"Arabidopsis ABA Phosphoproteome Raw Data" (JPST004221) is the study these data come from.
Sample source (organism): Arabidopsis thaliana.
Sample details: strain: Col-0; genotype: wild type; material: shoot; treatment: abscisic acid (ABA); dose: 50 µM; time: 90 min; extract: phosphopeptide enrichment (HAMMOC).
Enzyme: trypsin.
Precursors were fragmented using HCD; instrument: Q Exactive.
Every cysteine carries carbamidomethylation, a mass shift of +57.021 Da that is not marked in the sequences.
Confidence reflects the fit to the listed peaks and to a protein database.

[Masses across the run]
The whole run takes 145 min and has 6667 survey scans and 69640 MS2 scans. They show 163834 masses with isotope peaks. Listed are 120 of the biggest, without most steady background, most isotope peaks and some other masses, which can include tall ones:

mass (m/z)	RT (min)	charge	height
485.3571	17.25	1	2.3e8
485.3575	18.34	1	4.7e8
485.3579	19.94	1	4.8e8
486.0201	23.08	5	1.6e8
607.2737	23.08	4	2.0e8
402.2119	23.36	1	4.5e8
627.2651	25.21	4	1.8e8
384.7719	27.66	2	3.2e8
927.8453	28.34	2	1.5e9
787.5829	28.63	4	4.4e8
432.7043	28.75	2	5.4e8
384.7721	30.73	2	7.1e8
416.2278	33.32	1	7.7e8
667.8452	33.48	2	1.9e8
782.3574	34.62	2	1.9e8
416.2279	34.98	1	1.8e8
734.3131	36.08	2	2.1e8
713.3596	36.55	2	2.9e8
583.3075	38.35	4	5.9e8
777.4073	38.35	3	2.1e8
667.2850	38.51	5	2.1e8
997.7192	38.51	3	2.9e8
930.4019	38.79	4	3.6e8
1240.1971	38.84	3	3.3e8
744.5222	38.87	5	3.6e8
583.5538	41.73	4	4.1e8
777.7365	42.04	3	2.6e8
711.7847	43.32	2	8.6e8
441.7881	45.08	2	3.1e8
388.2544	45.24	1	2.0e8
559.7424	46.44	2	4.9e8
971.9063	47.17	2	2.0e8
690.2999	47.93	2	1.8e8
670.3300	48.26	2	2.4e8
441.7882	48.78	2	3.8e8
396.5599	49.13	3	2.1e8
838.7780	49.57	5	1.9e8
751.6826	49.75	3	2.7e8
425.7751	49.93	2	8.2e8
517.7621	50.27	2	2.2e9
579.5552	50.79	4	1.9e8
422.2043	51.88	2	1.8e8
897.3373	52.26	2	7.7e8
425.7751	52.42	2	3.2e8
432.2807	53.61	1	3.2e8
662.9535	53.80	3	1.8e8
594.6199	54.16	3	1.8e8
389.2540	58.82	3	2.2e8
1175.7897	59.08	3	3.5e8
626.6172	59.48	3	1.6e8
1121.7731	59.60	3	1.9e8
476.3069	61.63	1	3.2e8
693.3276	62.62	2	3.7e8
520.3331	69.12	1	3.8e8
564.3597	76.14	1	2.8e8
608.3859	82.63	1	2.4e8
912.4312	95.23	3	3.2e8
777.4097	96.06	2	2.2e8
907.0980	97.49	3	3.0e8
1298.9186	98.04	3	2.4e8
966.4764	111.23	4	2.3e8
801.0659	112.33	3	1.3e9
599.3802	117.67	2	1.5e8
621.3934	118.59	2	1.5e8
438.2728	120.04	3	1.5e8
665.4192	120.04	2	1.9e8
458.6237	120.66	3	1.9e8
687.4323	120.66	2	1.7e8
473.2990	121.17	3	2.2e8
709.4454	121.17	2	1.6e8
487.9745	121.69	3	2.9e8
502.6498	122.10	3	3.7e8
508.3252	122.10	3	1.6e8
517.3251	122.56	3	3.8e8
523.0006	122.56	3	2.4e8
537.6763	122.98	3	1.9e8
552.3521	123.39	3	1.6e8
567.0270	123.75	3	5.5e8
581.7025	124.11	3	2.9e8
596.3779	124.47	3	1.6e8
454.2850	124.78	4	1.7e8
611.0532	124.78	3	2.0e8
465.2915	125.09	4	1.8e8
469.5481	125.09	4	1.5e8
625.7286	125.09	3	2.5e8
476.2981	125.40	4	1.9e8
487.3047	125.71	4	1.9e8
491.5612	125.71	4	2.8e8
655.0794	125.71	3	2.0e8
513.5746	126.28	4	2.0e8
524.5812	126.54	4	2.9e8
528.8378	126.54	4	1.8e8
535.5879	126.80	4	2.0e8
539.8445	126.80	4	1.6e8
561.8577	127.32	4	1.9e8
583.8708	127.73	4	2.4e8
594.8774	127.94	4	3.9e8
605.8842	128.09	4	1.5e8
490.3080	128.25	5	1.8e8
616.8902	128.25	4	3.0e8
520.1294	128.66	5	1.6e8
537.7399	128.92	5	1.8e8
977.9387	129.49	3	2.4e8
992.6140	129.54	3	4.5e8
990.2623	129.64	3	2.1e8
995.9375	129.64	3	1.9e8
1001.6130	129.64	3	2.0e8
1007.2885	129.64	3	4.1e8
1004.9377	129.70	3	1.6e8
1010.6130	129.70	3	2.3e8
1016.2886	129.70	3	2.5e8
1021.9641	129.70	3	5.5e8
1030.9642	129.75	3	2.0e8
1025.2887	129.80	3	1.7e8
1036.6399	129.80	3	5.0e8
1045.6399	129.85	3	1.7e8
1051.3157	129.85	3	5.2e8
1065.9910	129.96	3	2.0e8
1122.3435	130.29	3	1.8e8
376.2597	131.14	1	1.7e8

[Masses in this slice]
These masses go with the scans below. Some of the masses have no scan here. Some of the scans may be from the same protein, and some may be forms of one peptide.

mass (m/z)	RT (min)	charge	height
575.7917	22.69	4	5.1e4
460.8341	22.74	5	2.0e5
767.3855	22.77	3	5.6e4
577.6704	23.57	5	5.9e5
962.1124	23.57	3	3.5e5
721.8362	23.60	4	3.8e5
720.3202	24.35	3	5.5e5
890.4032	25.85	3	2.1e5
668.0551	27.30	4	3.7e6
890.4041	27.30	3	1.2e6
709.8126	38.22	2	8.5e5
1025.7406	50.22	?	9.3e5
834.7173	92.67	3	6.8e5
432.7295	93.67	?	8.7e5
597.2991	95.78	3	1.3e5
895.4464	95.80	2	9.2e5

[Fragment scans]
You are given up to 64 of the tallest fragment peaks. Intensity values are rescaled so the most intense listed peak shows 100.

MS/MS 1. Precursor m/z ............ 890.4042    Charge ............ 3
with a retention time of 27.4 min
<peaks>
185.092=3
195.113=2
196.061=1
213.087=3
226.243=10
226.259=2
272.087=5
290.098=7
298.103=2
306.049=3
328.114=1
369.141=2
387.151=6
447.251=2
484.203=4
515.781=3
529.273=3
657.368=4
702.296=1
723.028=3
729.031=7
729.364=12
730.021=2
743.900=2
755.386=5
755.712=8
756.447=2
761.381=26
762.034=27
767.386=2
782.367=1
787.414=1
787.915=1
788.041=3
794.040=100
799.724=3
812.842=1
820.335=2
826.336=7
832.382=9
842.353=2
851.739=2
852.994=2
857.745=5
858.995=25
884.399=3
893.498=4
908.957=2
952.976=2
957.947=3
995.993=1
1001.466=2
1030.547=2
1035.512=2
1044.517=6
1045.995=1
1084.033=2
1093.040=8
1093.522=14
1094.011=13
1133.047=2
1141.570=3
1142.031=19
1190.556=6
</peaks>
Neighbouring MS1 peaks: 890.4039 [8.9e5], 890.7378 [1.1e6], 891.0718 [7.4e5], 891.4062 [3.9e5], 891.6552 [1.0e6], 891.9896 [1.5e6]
Explained peaks: {"y5": 529.27, "y6 +K": 657.37, "y8 +HV": 893.50, "y8²⁺": 447.25, "y9 +H": 1030.55, "y9²⁺": 515.78, "y14²⁺": 743.90, "y15²⁺ +S": 787.41, "y18²⁺ +SS[+79.9663]S": 957.95, "y19²⁺ +S": 1001.47, "y22²⁺ +PPS": 1142.03, "y23²⁺ +P": 1190.56, "y23³⁺": 794.04, "y24³⁺ +D": 832.38, "b3 +SSD": 290.10, "b4 +P": 387.15, "b5 +P": 484.20, "b9": 842.35, "y18-H3PO4²⁺": 908.96, "y20-H3PO4²⁺": 995.99, "y21-H3PO4²⁺": 1044.52, "y22-H3PO4²⁺": 1093.04, "y23-H3PO4²⁺": 1141.57, "b3-H2O": 272.09, "b4-H2O": 369.14, "prec-H3PO4³⁺": 857.75, "prec-H2O³⁺": 884.40, "y15²⁺ isotope": 787.92}
ID: SSDPPPSSSS[+79.9663]SSSGNVVHHVKPAGER
Chance of being right: 0.45
Could also be: SSDPPPSSSSS[+79.9663]SSGNVVHHVKPAGER 0.35; SSDPPPSSS[+79.9663]SSSSGNVVHHVKPAGER 0.15

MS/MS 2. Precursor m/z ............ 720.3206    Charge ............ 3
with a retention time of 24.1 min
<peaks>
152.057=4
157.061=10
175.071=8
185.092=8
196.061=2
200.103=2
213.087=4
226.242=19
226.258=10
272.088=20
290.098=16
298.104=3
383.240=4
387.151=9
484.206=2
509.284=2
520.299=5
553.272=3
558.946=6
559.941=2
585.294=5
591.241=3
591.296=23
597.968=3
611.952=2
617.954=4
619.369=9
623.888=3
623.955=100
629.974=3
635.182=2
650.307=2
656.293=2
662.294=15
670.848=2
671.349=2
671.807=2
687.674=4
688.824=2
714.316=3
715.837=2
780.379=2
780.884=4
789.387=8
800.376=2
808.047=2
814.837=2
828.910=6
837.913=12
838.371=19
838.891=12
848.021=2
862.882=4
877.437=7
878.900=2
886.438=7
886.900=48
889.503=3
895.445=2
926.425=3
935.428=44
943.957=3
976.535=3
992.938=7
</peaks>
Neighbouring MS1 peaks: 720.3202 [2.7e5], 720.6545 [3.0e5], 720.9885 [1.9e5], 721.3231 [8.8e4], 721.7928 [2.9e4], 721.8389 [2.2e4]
Explained peaks: {"y3 +HVK": 383.24, "y4 +H": 520.30, "y5 +V": 619.37, "y8 +GNV": 889.50, "y9 +S": 976.54, "y16²⁺": 838.37, "y17²⁺ +P": 886.90, "y18²⁺ +P": 935.43, "y18³⁺": 623.96, "y19²⁺ +D": 992.94, "y19³⁺": 662.29, "b2 +SS": 175.07, "b3 +D": 290.10, "b4 +P": 387.15, "b5 +P": 484.21, "y16-H3PO4²⁺": 789.39, "y17-H3PO4²⁺": 837.91, "y18-H3PO4²⁺": 886.44, "y18-H2O²⁺": 926.43, "y19-H3PO4²⁺": 943.96, "b2-H2O": 157.06, "b3-H2O": 272.09, "prec-H2O³⁺": 714.32, "int(PS)": 185.09, "int(DP)": 213.09}
ID: SSDPPPSSSSSS[+79.9663]SGNVVHHVK
Chance of being right: 0.15
Could also be: SSDPPPSSSSS[+79.9663]SSGNVVHHVK 0.15; SSDPPPSSSS[+79.9663]SSSGNVVHHVK 0.15; SSDPPPS[+79.9663]SSSSSSGNVVHHVK 0.15

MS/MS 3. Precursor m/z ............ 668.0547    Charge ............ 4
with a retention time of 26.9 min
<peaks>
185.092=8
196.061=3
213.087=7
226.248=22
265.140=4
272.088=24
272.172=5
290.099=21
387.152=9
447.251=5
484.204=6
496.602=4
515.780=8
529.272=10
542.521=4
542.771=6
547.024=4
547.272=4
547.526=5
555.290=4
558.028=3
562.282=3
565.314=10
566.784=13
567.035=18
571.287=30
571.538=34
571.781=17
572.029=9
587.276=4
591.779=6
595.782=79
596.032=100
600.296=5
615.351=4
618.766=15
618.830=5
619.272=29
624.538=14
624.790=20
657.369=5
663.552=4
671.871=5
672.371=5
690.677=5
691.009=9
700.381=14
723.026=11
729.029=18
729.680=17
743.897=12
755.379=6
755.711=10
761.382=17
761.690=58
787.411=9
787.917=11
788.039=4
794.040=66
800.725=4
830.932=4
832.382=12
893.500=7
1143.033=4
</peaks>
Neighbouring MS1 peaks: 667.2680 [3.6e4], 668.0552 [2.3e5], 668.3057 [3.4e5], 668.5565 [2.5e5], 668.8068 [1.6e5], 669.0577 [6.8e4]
Explained peaks: {"y5": 529.27, "y5²⁺": 265.14, "y6 +K": 657.37, "y8 +HV": 893.50, "y8²⁺": 447.25, "y9²⁺ +H": 515.78, "y10²⁺ +V": 565.31, "y12²⁺ +NV": 671.87, "y13²⁺ +G": 700.38, "y14²⁺ +S": 743.90, "y15²⁺ +S": 787.41, "y16²⁺ +S": 830.93, "y22³⁺": 761.69, "y23³⁺ +P": 794.04, "y23⁴⁺": 595.78, "y24⁴⁺ +D": 624.54, "b3 +SSD": 290.10, "b4 +P": 387.15, "b5 +P": 484.20, "b3-H2O": 272.09, "prec-H2O⁴⁺": 663.55, "y23⁴⁺ isotope": 596.03, "y24⁴⁺ isotope": 624.79, "y12²⁺ isotope": 672.37, "y15²⁺ isotope": 787.92}
ID: SSDPPPS[+79.9663]SSSSSSGNVVHHVKPAGER
Chance of being right: 0.25
Could also be: SSDPPPSS[+79.9663]SSSSSGNVVHHVKPAGER 0.25; SSDPPPSSS[+79.9663]SSSSGNVVHHVKPAGER 0.25; SSDPPPSSSS[+79.9663]SSSGNVVHHVKPAGER 0.20

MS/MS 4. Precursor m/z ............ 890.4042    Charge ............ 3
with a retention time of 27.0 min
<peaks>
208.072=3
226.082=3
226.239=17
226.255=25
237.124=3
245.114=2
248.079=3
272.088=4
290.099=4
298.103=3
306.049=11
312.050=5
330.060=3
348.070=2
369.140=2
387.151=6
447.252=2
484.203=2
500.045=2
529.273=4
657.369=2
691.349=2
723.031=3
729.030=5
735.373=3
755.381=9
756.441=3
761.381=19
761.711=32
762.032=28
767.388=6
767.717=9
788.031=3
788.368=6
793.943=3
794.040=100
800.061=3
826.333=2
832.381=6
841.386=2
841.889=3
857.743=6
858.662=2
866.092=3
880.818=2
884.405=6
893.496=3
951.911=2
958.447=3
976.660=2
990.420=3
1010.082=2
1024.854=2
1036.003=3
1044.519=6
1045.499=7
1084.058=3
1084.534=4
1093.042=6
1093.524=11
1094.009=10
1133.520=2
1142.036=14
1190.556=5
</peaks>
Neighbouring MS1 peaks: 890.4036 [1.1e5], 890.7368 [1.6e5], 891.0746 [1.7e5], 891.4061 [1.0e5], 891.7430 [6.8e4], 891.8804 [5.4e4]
Explained peaks: {"y5": 529.27, "y6 +K": 657.37, "y7 +V": 756.44, "y8 +H": 893.50, "y8²⁺": 447.25, "y22²⁺": 1142.04, "y23²⁺ +P": 1190.56, "y23³⁺": 794.04, "y24³⁺ +D": 832.38, "b3 +SSD": 290.10, "b4 +P": 387.15, "b5 +P": 484.20, "y21-H3PO4²⁺": 1044.52, "y22-H3PO4²⁺": 1093.04, "y22-NH3²⁺": 1133.52, "b3-H2O": 272.09, "b4-H2O": 369.14, "prec-H3PO4³⁺": 857.74, "prec-H2O³⁺": 884.41}
ID: SSDPPPS[+79.9663]SSSSSSGNVVHHVKPAGER
Chance of being right: 0.20
Could also be: SSDPPPSSSSSSS[+79.9663]GNVVHHVKPAGER 0.15; SSDPPPSSSSSS[+79.9663]SGNVVHHVKPAGER 0.10; SSDPPPSSSSS[+79.9663]SSGNVVHHVKPAGER 0.10

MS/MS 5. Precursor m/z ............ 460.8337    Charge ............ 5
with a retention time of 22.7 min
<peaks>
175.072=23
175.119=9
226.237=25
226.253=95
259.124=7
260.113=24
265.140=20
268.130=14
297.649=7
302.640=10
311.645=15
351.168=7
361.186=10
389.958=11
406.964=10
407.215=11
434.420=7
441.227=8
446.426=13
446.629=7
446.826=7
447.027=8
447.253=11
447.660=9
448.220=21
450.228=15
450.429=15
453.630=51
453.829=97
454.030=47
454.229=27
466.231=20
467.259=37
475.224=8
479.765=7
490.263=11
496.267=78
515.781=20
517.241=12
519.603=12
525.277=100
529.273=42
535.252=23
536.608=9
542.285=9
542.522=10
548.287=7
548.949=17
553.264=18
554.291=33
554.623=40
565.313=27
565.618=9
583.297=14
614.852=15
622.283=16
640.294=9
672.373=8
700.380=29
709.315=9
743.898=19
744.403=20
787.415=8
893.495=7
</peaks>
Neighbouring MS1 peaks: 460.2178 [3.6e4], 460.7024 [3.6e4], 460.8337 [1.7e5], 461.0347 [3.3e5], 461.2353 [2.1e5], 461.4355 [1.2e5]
Explained peaks: {"y1 +R": 175.12, "y3 +GE": 361.19, "y5 +PA": 529.27, "y5²⁺": 265.14, "y8 +HVK": 893.50, "y8²⁺": 447.25, "y9²⁺ +H": 515.78, "y10²⁺ +V": 565.31, "y11²⁺ +V": 614.85, "y13²⁺ +GN": 700.38, "y13³⁺": 467.26, "y14²⁺ +S": 743.90, "y14³⁺": 496.27, "y15²⁺ +S": 787.42, "y15³⁺": 525.28, "y16³⁺ +S": 554.29, "y17³⁺ +S": 583.30, "b5": 466.23, "b6 +S": 553.26, "b7 +S": 640.29, "b5-H2O": 448.22, "b6-H2O": 535.25, "b7-H2O": 622.28, "b8-H2O": 709.32, "int(SS)": 175.07, "y16³⁺ isotope": 554.62, "y14²⁺ isotope": 744.40}
ID: PPPSSSSSSSGNVVHHVKPAGER
Chance of being right: 0.99
Could also be: none in contention

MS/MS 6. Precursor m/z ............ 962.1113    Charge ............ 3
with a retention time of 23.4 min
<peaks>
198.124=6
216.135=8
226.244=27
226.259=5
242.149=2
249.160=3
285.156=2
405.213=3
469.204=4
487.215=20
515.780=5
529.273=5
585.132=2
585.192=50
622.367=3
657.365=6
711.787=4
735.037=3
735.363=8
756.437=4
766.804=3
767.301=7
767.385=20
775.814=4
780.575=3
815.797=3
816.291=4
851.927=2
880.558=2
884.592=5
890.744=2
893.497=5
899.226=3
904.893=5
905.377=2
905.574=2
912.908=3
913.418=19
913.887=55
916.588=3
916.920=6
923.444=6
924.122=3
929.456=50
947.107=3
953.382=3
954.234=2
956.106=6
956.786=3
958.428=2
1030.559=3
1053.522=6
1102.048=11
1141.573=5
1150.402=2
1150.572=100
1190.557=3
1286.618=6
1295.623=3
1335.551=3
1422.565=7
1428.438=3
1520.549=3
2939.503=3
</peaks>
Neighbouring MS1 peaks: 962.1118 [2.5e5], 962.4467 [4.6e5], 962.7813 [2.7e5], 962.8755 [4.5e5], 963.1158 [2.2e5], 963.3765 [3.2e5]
Against scan 5, this peptide measures about 584.18 Da heavier. Shared peaks include scan 5's y5, y8 and y9²⁺.
Explained peaks: {"y5": 529.27, "y6 +K": 657.37, "y7 +V": 756.44, "y8 +H": 893.50, "y9 +H": 1030.56, "y9²⁺": 515.78, "y21²⁺": 1053.52, "y22²⁺ +P": 1102.05, "y23²⁺ +P": 1150.57, "b2 +SK": 216.14, "b5 +S[+79.9663]SD": 585.19, "y23-H2O²⁺": 1141.57, "b2-H2O": 198.12, "b3-H3PO4": 285.16, "b5-H3PO4": 487.22, "prec-H3PO4³⁺": 929.46, "prec-H2O³⁺": 956.11}
ID: SKS[+79.9663]SDPPPSSSSSSSGNVVHHVKPAGER
Chance of being right: 0.60
Could also be: S[+79.9663]KSSDPPPSSSSSSSGNVVHHVKPAGER 0.15; SKSS[+79.9663]DPPPSSSSSSSGNVVHHVKPAGER 0.10

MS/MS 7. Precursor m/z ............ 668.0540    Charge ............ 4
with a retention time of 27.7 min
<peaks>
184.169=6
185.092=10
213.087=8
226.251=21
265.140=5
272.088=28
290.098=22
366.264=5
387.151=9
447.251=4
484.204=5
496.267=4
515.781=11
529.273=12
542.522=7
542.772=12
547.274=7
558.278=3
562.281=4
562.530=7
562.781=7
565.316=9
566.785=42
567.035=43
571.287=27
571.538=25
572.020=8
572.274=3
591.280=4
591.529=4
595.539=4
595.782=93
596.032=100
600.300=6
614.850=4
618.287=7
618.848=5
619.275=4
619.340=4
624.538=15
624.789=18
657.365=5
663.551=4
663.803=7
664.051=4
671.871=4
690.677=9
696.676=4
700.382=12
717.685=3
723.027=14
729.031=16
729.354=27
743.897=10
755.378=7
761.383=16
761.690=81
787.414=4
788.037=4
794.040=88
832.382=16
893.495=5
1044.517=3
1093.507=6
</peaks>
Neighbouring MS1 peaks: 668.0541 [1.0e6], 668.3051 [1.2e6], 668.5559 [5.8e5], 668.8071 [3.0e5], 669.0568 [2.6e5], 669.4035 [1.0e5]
Explained peaks: {"y5": 529.27, "y5²⁺": 265.14, "y6 +K": 657.37, "y8 +HV": 893.50, "y8²⁺": 447.25, "y9²⁺ +H": 515.78, "y10²⁺ +V": 565.32, "y11²⁺ +V": 614.85, "y12²⁺ +N": 671.87, "y13²⁺ +G": 700.38, "y14²⁺ +S": 743.90, "y14³⁺": 496.27, "y15²⁺ +S": 787.41, "y21²⁺": 1093.51, "y22³⁺ +P": 761.69, "y23³⁺ +P": 794.04, "y23⁴⁺": 595.78, "y24⁴⁺ +D": 624.54, "b3 +SSD": 290.10, "b4 +P": 387.15, "b5 +P": 484.20, "y21-H3PO4²⁺": 1044.52, "b3-H2O": 272.09, "prec-H2O⁴⁺": 663.55, "prec-NH3⁴⁺": 663.80, "y23⁴⁺ isotope": 596.03, "y24⁴⁺ isotope": 624.79, "prec-NH3⁴⁺ isotope": 664.05}
ID: SSDPPPSSS[+79.9663]SSSSGNVVHHVKPAGER
Chance of being right: 0.25
Could also be: SSDPPPS[+79.9663]SSSSSSGNVVHHVKPAGER 0.20; SSDPPPSS[+79.9663]SSSSSGNVVHHVKPAGER 0.20; SSDPPPSSSS[+79.9663]SSSGNVVHHVKPAGER 0.15

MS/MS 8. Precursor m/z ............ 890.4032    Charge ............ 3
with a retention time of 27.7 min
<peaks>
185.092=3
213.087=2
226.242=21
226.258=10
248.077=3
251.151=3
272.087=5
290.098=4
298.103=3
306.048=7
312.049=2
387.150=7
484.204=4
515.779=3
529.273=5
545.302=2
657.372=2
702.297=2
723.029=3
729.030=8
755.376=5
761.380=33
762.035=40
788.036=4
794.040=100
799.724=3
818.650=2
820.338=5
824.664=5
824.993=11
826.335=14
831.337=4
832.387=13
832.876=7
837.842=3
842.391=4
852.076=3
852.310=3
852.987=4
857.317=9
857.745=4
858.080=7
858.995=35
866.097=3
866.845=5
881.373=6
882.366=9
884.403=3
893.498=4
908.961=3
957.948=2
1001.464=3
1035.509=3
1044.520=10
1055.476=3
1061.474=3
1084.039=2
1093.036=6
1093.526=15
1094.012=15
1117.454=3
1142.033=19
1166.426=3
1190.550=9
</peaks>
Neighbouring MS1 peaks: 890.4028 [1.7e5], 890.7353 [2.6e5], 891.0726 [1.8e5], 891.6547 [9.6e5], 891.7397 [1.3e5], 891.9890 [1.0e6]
Explained peaks: {"y5": 529.27, "y6 +K": 657.37, "y8 +HV": 893.50, "y9²⁺ +H": 515.78, "y18²⁺": 957.95, "y19²⁺ +S": 1001.46, "y22²⁺ +PPS": 1142.03, "y23²⁺ +P": 1190.55, "y23³⁺": 794.04, "y24³⁺ +D": 832.39, "b3 +SSD": 290.10, "b4 +P": 387.15, "b5 +P": 484.20, "y18-H3PO4²⁺": 908.96, "y21-H3PO4²⁺": 1044.52, "y22-H3PO4²⁺": 1093.04, "b3-H2O": 272.09, "prec-H3PO4³⁺": 857.75, "prec-H2O³⁺": 884.40, "prec-H3PO4³⁺ isotope": 858.08}
ID: SSDPPPSSS[+79.9663]SSSSGNVVHHVKPAGER
Chance of being right: 0.25
Could also be: SSDPPPSSSS[+79.9663]SSSGNVVHHVKPAGER 0.15; SSDPPPSSSSSSS[+79.9663]GNVVHHVKPAGER 0.15; SSDPPPSSSSSS[+79.9663]SGNVVHHVKPAGER 0.15

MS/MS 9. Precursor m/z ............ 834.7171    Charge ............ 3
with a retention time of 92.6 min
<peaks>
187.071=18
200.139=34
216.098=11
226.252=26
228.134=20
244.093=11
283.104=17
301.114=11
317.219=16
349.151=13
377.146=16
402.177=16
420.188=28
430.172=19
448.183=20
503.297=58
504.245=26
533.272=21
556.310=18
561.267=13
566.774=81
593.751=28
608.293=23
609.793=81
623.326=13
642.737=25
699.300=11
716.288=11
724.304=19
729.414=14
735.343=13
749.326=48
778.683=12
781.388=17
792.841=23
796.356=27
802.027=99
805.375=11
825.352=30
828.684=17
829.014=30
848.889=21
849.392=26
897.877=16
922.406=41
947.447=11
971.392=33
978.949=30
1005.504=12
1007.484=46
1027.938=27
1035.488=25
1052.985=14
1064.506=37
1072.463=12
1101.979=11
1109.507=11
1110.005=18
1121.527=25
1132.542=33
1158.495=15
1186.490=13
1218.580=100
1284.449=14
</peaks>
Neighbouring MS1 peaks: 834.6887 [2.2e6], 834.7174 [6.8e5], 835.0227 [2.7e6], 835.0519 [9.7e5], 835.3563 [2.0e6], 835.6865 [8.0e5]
Explained peaks: {"y6": 724.30, "y7 +T": 825.35, "y9 +PL": 1035.49, "y10 +P": 1132.54, "y10²⁺": 566.77, "y13²⁺ +PST[+79.9663]": 749.33, "y14²⁺ +S": 792.84, "b2 +NI": 228.13, "b5 +TNL": 556.31, "b9": 1005.50, "y11-H3PO4²⁺": 608.29, "a2": 200.14}
ID: NITNLQSFSPST[+79.9663]PPLTTSSNCR
Chance of being right: 0.75
Could also be: NITNLQSFSPS[+79.9663]TPPLTTSSNCR 0.10

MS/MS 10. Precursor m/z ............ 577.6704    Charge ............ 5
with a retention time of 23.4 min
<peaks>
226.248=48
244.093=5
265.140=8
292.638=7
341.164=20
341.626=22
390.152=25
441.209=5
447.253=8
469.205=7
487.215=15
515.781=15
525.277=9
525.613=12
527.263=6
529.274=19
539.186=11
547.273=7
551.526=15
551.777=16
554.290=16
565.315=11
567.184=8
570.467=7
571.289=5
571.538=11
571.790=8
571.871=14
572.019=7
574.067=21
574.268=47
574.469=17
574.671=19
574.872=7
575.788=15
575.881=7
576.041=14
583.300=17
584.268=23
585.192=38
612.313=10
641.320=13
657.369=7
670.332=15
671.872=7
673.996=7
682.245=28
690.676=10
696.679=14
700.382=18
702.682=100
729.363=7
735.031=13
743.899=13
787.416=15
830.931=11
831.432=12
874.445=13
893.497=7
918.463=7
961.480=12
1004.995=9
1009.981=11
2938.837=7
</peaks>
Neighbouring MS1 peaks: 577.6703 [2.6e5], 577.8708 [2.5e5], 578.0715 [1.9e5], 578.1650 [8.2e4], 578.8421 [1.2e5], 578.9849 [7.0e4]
Compared with scan 5, this peptide measures about 584.18 Da heavier. Shared peaks include scan 5's y9²⁺, y10²⁺, y13²⁺, y14²⁺, y15²⁺, y15³⁺, y16³⁺ and y17³⁺.
Explained peaks: {"y5": 529.27, "y5²⁺": 265.14, "y6 +K": 657.37, "y8 +HV": 893.50, "y8²⁺": 447.25, "y9²⁺ +H": 515.78, "y10²⁺ +V": 565.32, "y12²⁺ +NV": 671.87, "y13²⁺ +G": 700.38, "y14²⁺ +S": 743.90, "y15²⁺ +S": 787.42, "y15³⁺": 525.28, "y16²⁺ +S": 830.93, "y16³⁺": 554.29, "y17²⁺ +S": 874.45, "y17³⁺": 583.30, "y18³⁺ +S": 612.31, "y19²⁺ +S": 961.48, "y19³⁺": 641.32, "y20²⁺ +S": 1005.00, "y20³⁺": 670.33, "y21³⁺ +P": 702.68, "y22³⁺ +P": 735.03, "b5": 585.19, "b6 +P": 682.25, "b6²⁺": 341.63, "b7²⁺ +P": 390.15, "b5-H3PO4": 487.22, "b5-H2O": 567.18, "b6-H3PO4": 584.27, "b6-H3PO4²⁺": 292.64, "b7-H3PO4²⁺": 341.16, "prec-H2O⁵⁺": 574.07, "prec-NH3⁵⁺": 574.27, "y15³⁺ isotope": 525.61, "prec-NH3⁵⁺ isotope": 574.47, "prec-NH3⁵⁺ 2nd isotope": 574.67, "prec-NH3⁵⁺ 3rd isotope": 574.87, "y16²⁺ isotope": 831.43}
ID: SKS[+79.9663]SDPPPSSSSSSSGNVVHHVKPAGER
Chance of being right: 0.55
Could also be: S[+79.9663]KSSDPPPSSSSSSSGNVVHHVKPAGER 0.25; SKSS[+79.9663]DPPPSSSSSSSGNVVHHVKPAGER 0.15

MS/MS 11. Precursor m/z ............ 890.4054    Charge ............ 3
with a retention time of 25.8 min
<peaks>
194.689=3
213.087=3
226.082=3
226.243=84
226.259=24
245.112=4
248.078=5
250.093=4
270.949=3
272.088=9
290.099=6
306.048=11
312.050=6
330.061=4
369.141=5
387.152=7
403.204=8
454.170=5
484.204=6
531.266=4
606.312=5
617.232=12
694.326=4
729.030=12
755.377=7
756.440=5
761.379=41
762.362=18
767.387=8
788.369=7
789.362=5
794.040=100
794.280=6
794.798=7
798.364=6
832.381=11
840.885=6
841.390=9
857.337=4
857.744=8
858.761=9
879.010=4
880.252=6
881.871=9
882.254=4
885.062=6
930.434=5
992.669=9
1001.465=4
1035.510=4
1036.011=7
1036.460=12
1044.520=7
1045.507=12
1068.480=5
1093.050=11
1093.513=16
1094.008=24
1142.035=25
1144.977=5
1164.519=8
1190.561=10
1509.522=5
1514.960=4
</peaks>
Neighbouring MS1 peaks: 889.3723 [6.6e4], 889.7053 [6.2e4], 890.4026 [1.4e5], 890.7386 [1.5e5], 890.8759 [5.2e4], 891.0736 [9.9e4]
Explained peaks: {"y7": 756.44, "y19²⁺": 1001.47, "y21²⁺ +PS": 1093.51, "y22²⁺ +P": 1142.04, "y23²⁺ +P": 1190.56, "y23³⁺": 794.04, "y24³⁺ +D": 832.38, "b3 +SSD": 290.10, "b4 +P": 387.15, "b5 +P": 484.20, "y20-NH3²⁺": 1036.46, "y21-H3PO4²⁺": 1044.52, "y22-H3PO4²⁺": 1093.05, "b3-H2O": 272.09, "b4-H2O": 369.14, "prec-H3PO4³⁺": 857.74, "y21²⁺ isotope": 1094.01}
ID: SSDPPPSSSSSSS[+79.9663]GNVVHHVKPAGER
Chance of being right: 0.10
Could also be: SSDPPPSSSSSS[+79.9663]SGNVVHHVKPAGER 0.10; SSDPPPSS[+79.9663]SSSSSGNVVHHVKPAGER 0.10; SSDPPPSSSSS[+79.9663]SSGNVVHHVKPAGER 0.10

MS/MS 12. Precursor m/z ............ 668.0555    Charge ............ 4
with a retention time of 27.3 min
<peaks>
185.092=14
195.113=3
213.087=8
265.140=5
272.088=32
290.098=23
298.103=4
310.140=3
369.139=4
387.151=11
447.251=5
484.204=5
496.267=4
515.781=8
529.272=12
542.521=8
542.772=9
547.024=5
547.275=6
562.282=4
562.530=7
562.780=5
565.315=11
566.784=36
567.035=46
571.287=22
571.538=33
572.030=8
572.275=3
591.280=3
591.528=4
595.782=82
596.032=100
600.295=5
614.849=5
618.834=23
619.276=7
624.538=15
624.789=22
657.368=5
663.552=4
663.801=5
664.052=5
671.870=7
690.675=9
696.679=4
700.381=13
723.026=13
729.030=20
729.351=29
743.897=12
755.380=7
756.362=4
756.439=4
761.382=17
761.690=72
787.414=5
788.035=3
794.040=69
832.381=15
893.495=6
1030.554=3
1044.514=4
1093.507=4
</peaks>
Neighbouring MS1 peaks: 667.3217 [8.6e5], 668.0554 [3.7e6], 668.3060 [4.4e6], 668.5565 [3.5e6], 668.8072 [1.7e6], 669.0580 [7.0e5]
Explained peaks: {"y5": 529.27, "y5²⁺": 265.14, "y6 +K": 657.37, "y7 +V": 756.44, "y8 +H": 893.50, "y8²⁺": 447.25, "y9 +H": 1030.55, "y9²⁺": 515.78, "y10²⁺ +V": 565.32, "y11²⁺ +V": 614.85, "y12²⁺ +N": 671.87, "y13²⁺ +G": 700.38, "y14²⁺ +S": 743.90, "y14³⁺": 496.27, "y15²⁺ +S": 787.41, "y21²⁺": 1093.51, "y22³⁺ +P": 761.69, "y23³⁺ +P": 794.04, "y23⁴⁺": 595.78, "y24⁴⁺ +D": 624.54, "b3 +SSD": 290.10, "b4 +P": 387.15, "b5 +P": 484.20, "y21-H3PO4²⁺": 1044.51, "b3-H2O": 272.09, "b4-H2O": 369.14, "prec-H2O⁴⁺": 663.55, "prec-NH3⁴⁺": 663.80, "int(DP-CO)": 185.09, "int(PP)": 195.11, "int(DP)": 213.09, "int(DPP)": 310.14, "y23⁴⁺ isotope": 596.03, "y24⁴⁺ isotope": 624.79, "prec-NH3⁴⁺ isotope": 664.05}
ID: SSDPPPS[+79.9663]SSSSSSGNVVHHVKPAGER
Chance of being right: 0.25
Could also be: SSDPPPSSS[+79.9663]SSSSGNVVHHVKPAGER 0.25; SSDPPPSS[+79.9663]SSSSSGNVVHHVKPAGER 0.20; SSDPPPSSSS[+79.9663]SSSGNVVHHVKPAGER 0.15

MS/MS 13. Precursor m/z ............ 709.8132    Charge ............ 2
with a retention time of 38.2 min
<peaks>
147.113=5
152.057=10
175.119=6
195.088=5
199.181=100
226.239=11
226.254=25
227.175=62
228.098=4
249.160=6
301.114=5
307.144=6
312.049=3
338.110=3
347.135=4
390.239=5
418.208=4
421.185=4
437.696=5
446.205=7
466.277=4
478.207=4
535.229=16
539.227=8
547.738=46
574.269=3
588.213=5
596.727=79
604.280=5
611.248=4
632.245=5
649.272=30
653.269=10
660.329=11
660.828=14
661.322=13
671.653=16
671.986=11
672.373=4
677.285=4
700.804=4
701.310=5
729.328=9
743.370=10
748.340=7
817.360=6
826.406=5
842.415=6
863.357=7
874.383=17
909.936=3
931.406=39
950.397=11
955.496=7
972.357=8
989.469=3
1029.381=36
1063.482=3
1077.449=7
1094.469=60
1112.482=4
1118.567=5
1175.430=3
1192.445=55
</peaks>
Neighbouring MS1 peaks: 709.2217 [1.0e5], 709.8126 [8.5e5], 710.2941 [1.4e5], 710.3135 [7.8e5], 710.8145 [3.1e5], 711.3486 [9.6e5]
Explained peaks: {"y1 +K": 147.11, "y2 +C": 307.14, "y3 +N": 421.19, "y4 +G": 478.21, "y5 +G": 535.23, "y6 +N": 649.27, "y7 +V": 748.34, "y9 +GS[+79.9663]": 972.36, "y10 +G": 1029.38, "y11 +Y": 1192.45, "y11²⁺": 596.73, "y12²⁺ +I": 653.27, "b2 +II": 227.18, "b3 +Y": 390.24, "b11": 1112.48, "y6-NH3": 632.25, "y8-H3PO4": 817.36, "y9-H3PO4": 874.38, "y9-H3PO4²⁺": 437.70, "y10-H3PO4": 931.41, "y11-H3PO4²⁺": 547.74, "y11-NH3²⁺": 588.21, "y12-H3PO4²⁺": 604.28, "b7-H3PO4": 672.37, "b11-H2O": 1094.47, "a2": 199.18, "prec-H3PO4²⁺": 660.83, "prec-H2O²⁺": 700.80, "prec-H2O²⁺ isotope": 701.31}
ID: IIYGGS[+79.9663]VNGGNCK
Chance of being right: 0.99
Could also be: none in contention

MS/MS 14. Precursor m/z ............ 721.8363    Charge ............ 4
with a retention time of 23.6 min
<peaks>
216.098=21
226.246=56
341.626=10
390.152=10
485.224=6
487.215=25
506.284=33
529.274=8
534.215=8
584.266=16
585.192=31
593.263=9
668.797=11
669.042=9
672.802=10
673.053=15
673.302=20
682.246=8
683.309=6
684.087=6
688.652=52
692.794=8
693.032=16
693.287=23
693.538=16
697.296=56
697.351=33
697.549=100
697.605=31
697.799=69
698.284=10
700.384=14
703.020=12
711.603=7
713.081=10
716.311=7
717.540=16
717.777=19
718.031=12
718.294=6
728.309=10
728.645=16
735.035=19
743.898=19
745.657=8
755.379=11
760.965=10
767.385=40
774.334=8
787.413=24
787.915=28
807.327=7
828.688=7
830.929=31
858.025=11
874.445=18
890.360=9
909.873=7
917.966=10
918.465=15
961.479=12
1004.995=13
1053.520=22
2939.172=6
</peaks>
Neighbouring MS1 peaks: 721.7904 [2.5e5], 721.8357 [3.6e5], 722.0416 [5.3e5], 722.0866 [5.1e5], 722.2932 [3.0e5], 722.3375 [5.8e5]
Explained peaks: {"y5": 529.27, "y13²⁺": 700.38, "y14²⁺ +S": 743.90, "y15²⁺ +S": 787.41, "y16²⁺ +S": 830.93, "y17²⁺ +S": 874.45, "y18²⁺ +S": 917.97, "y19²⁺ +S": 961.48, "y20²⁺ +S": 1005.00, "y21²⁺ +P": 1053.52, "y22³⁺ +P": 735.04, "y23³⁺ +P": 767.39, "b5": 585.19, "b6 +P": 682.25, "b6²⁺": 341.63, "b7²⁺ +P": 390.15, "b5-H3PO4": 487.22, "b6-H3PO4": 584.27, "y15²⁺ isotope": 787.92, "y18²⁺ isotope": 918.47}
ID: S[+79.9663]KSSDPPPSSSSSSSGNVVHHVKPAGER
Chance of being right: 0.35
Could also be: SKS[+79.9663]SDPPPSSSSSSSGNVVHHVKPAGER 0.30; SKSS[+79.9663]DPPPSSSSSSSGNVVHHVKPAGER 0.25

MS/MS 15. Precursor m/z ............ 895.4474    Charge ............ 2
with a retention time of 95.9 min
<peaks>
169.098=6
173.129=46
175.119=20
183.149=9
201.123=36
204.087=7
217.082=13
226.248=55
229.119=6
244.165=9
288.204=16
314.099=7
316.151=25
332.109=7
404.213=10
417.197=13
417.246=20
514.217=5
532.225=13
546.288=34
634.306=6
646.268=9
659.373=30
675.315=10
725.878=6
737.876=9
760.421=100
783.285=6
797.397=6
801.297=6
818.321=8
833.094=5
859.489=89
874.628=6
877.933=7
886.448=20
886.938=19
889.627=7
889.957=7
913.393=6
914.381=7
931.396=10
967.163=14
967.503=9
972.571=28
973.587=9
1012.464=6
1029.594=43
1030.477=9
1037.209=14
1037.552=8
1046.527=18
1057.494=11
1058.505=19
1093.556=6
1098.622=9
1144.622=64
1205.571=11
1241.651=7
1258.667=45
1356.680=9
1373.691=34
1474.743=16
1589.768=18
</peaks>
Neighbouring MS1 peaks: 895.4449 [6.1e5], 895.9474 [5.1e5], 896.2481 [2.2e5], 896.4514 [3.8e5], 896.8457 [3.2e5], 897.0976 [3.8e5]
Explained peaks: {"y1 +R": 175.12, "y2 +L": 288.20, "y3 +E": 417.25, "y4 +E": 546.29, "y5 +L": 659.37, "y6 +T": 760.42, "y7 +V": 859.49, "y8 +I": 972.57, "y9 +G": 1029.59, "y10 +N[+0.9840]": 1144.62, "y11 +N": 1258.67, "y12 +D": 1373.69, "y13 +T": 1474.74, "y13²⁺": 737.88, "y14 +D": 1589.77, "b2 +SL": 201.12, "b3 +D": 316.15, "b4 +T": 417.20, "b5 +D": 532.23, "b6 +N": 646.27, "b8 +N[+0.9840]G": 818.32, "b9 +I": 931.40, "b10 +V": 1030.48, "b5-H2O": 514.22, "b8-NH3": 801.30, "b9-H2O": 913.39, "b9-NH3": 914.38, "b10-H2O": 1012.46, "a2": 173.13, "prec-H2O²⁺": 886.45, "prec-NH3²⁺": 886.94, "int(DT)": 217.08, "int(LD)": 229.12, "int(DTD-H2O)": 314.10, "int(DTD)": 332.11}
ID: SLDTDNN[+0.9840]GIVTLEELR
Chance of being right: 0.99
Could also be: none in contention

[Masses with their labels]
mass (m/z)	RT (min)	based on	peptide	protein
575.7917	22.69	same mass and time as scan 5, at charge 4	PPPSSSSSSSGNVVHHVKPAGER	CPK3
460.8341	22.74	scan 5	PPPSSSSSSSGNVVHHVKPAGER	CPK3
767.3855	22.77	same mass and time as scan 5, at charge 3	PPPSSSSSSSGNVVHHVKPAGER	CPK3
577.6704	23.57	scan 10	SKS[+79.9663]SDPPPSSSSSSSGNVVHHVKPAGER (site uncertain)	CPK3
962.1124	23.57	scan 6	SKS[+79.9663]SDPPPSSSSSSSGNVVHHVKPAGER (site uncertain)	CPK3
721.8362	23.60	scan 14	S[+79.9663]KSSDPPPSSSSSSSGNVVHHVKPAGER (site uncertain)	CPK3
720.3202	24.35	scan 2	SSDPPPSSSSSS[+79.9663]SGNVVHHVK (only a guess)	CPK3, if the peptide is right
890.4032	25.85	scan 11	SSDPPPSSSSSSS[+79.9663]GNVVHHVKPAGER (only a guess)	CPK3, if the peptide is right
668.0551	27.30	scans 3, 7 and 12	SSDPPPS[+79.9663]SSSSSSGNVVHHVKPAGER (site uncertain)	CPK3
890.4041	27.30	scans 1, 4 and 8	SSDPPPSSSS[+79.9663]SSSGNVVHHVKPAGER (site uncertain)	CPK3
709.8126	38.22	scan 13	IIYGGS[+79.9663]VNGGNCK	CTIMC
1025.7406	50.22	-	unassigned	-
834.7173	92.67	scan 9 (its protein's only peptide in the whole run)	NITNLQSFSPST[+79.9663]PPLTTSSNCR (site uncertain)	Uncharacterized protein AT4g17900 (O49689) (rests on one peptide)
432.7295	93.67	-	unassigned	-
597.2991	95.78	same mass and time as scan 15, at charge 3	SLDTDNN[+0.9840]GIVTLEELR	CPK3
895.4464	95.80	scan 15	SLDTDNN[+0.9840]GIVTLEELR	CPK3

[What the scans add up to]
- Scans 1, 3, 5, 6, 7, 10, 12, 14 and 15: 4 peptides of Calcium-dependent protein kinase 3 (CPK3, Q42479). These scans cover residues 8-35 and 390-405 of its 529 residues. Scans 2, 4, 8 and 11 may belong here too.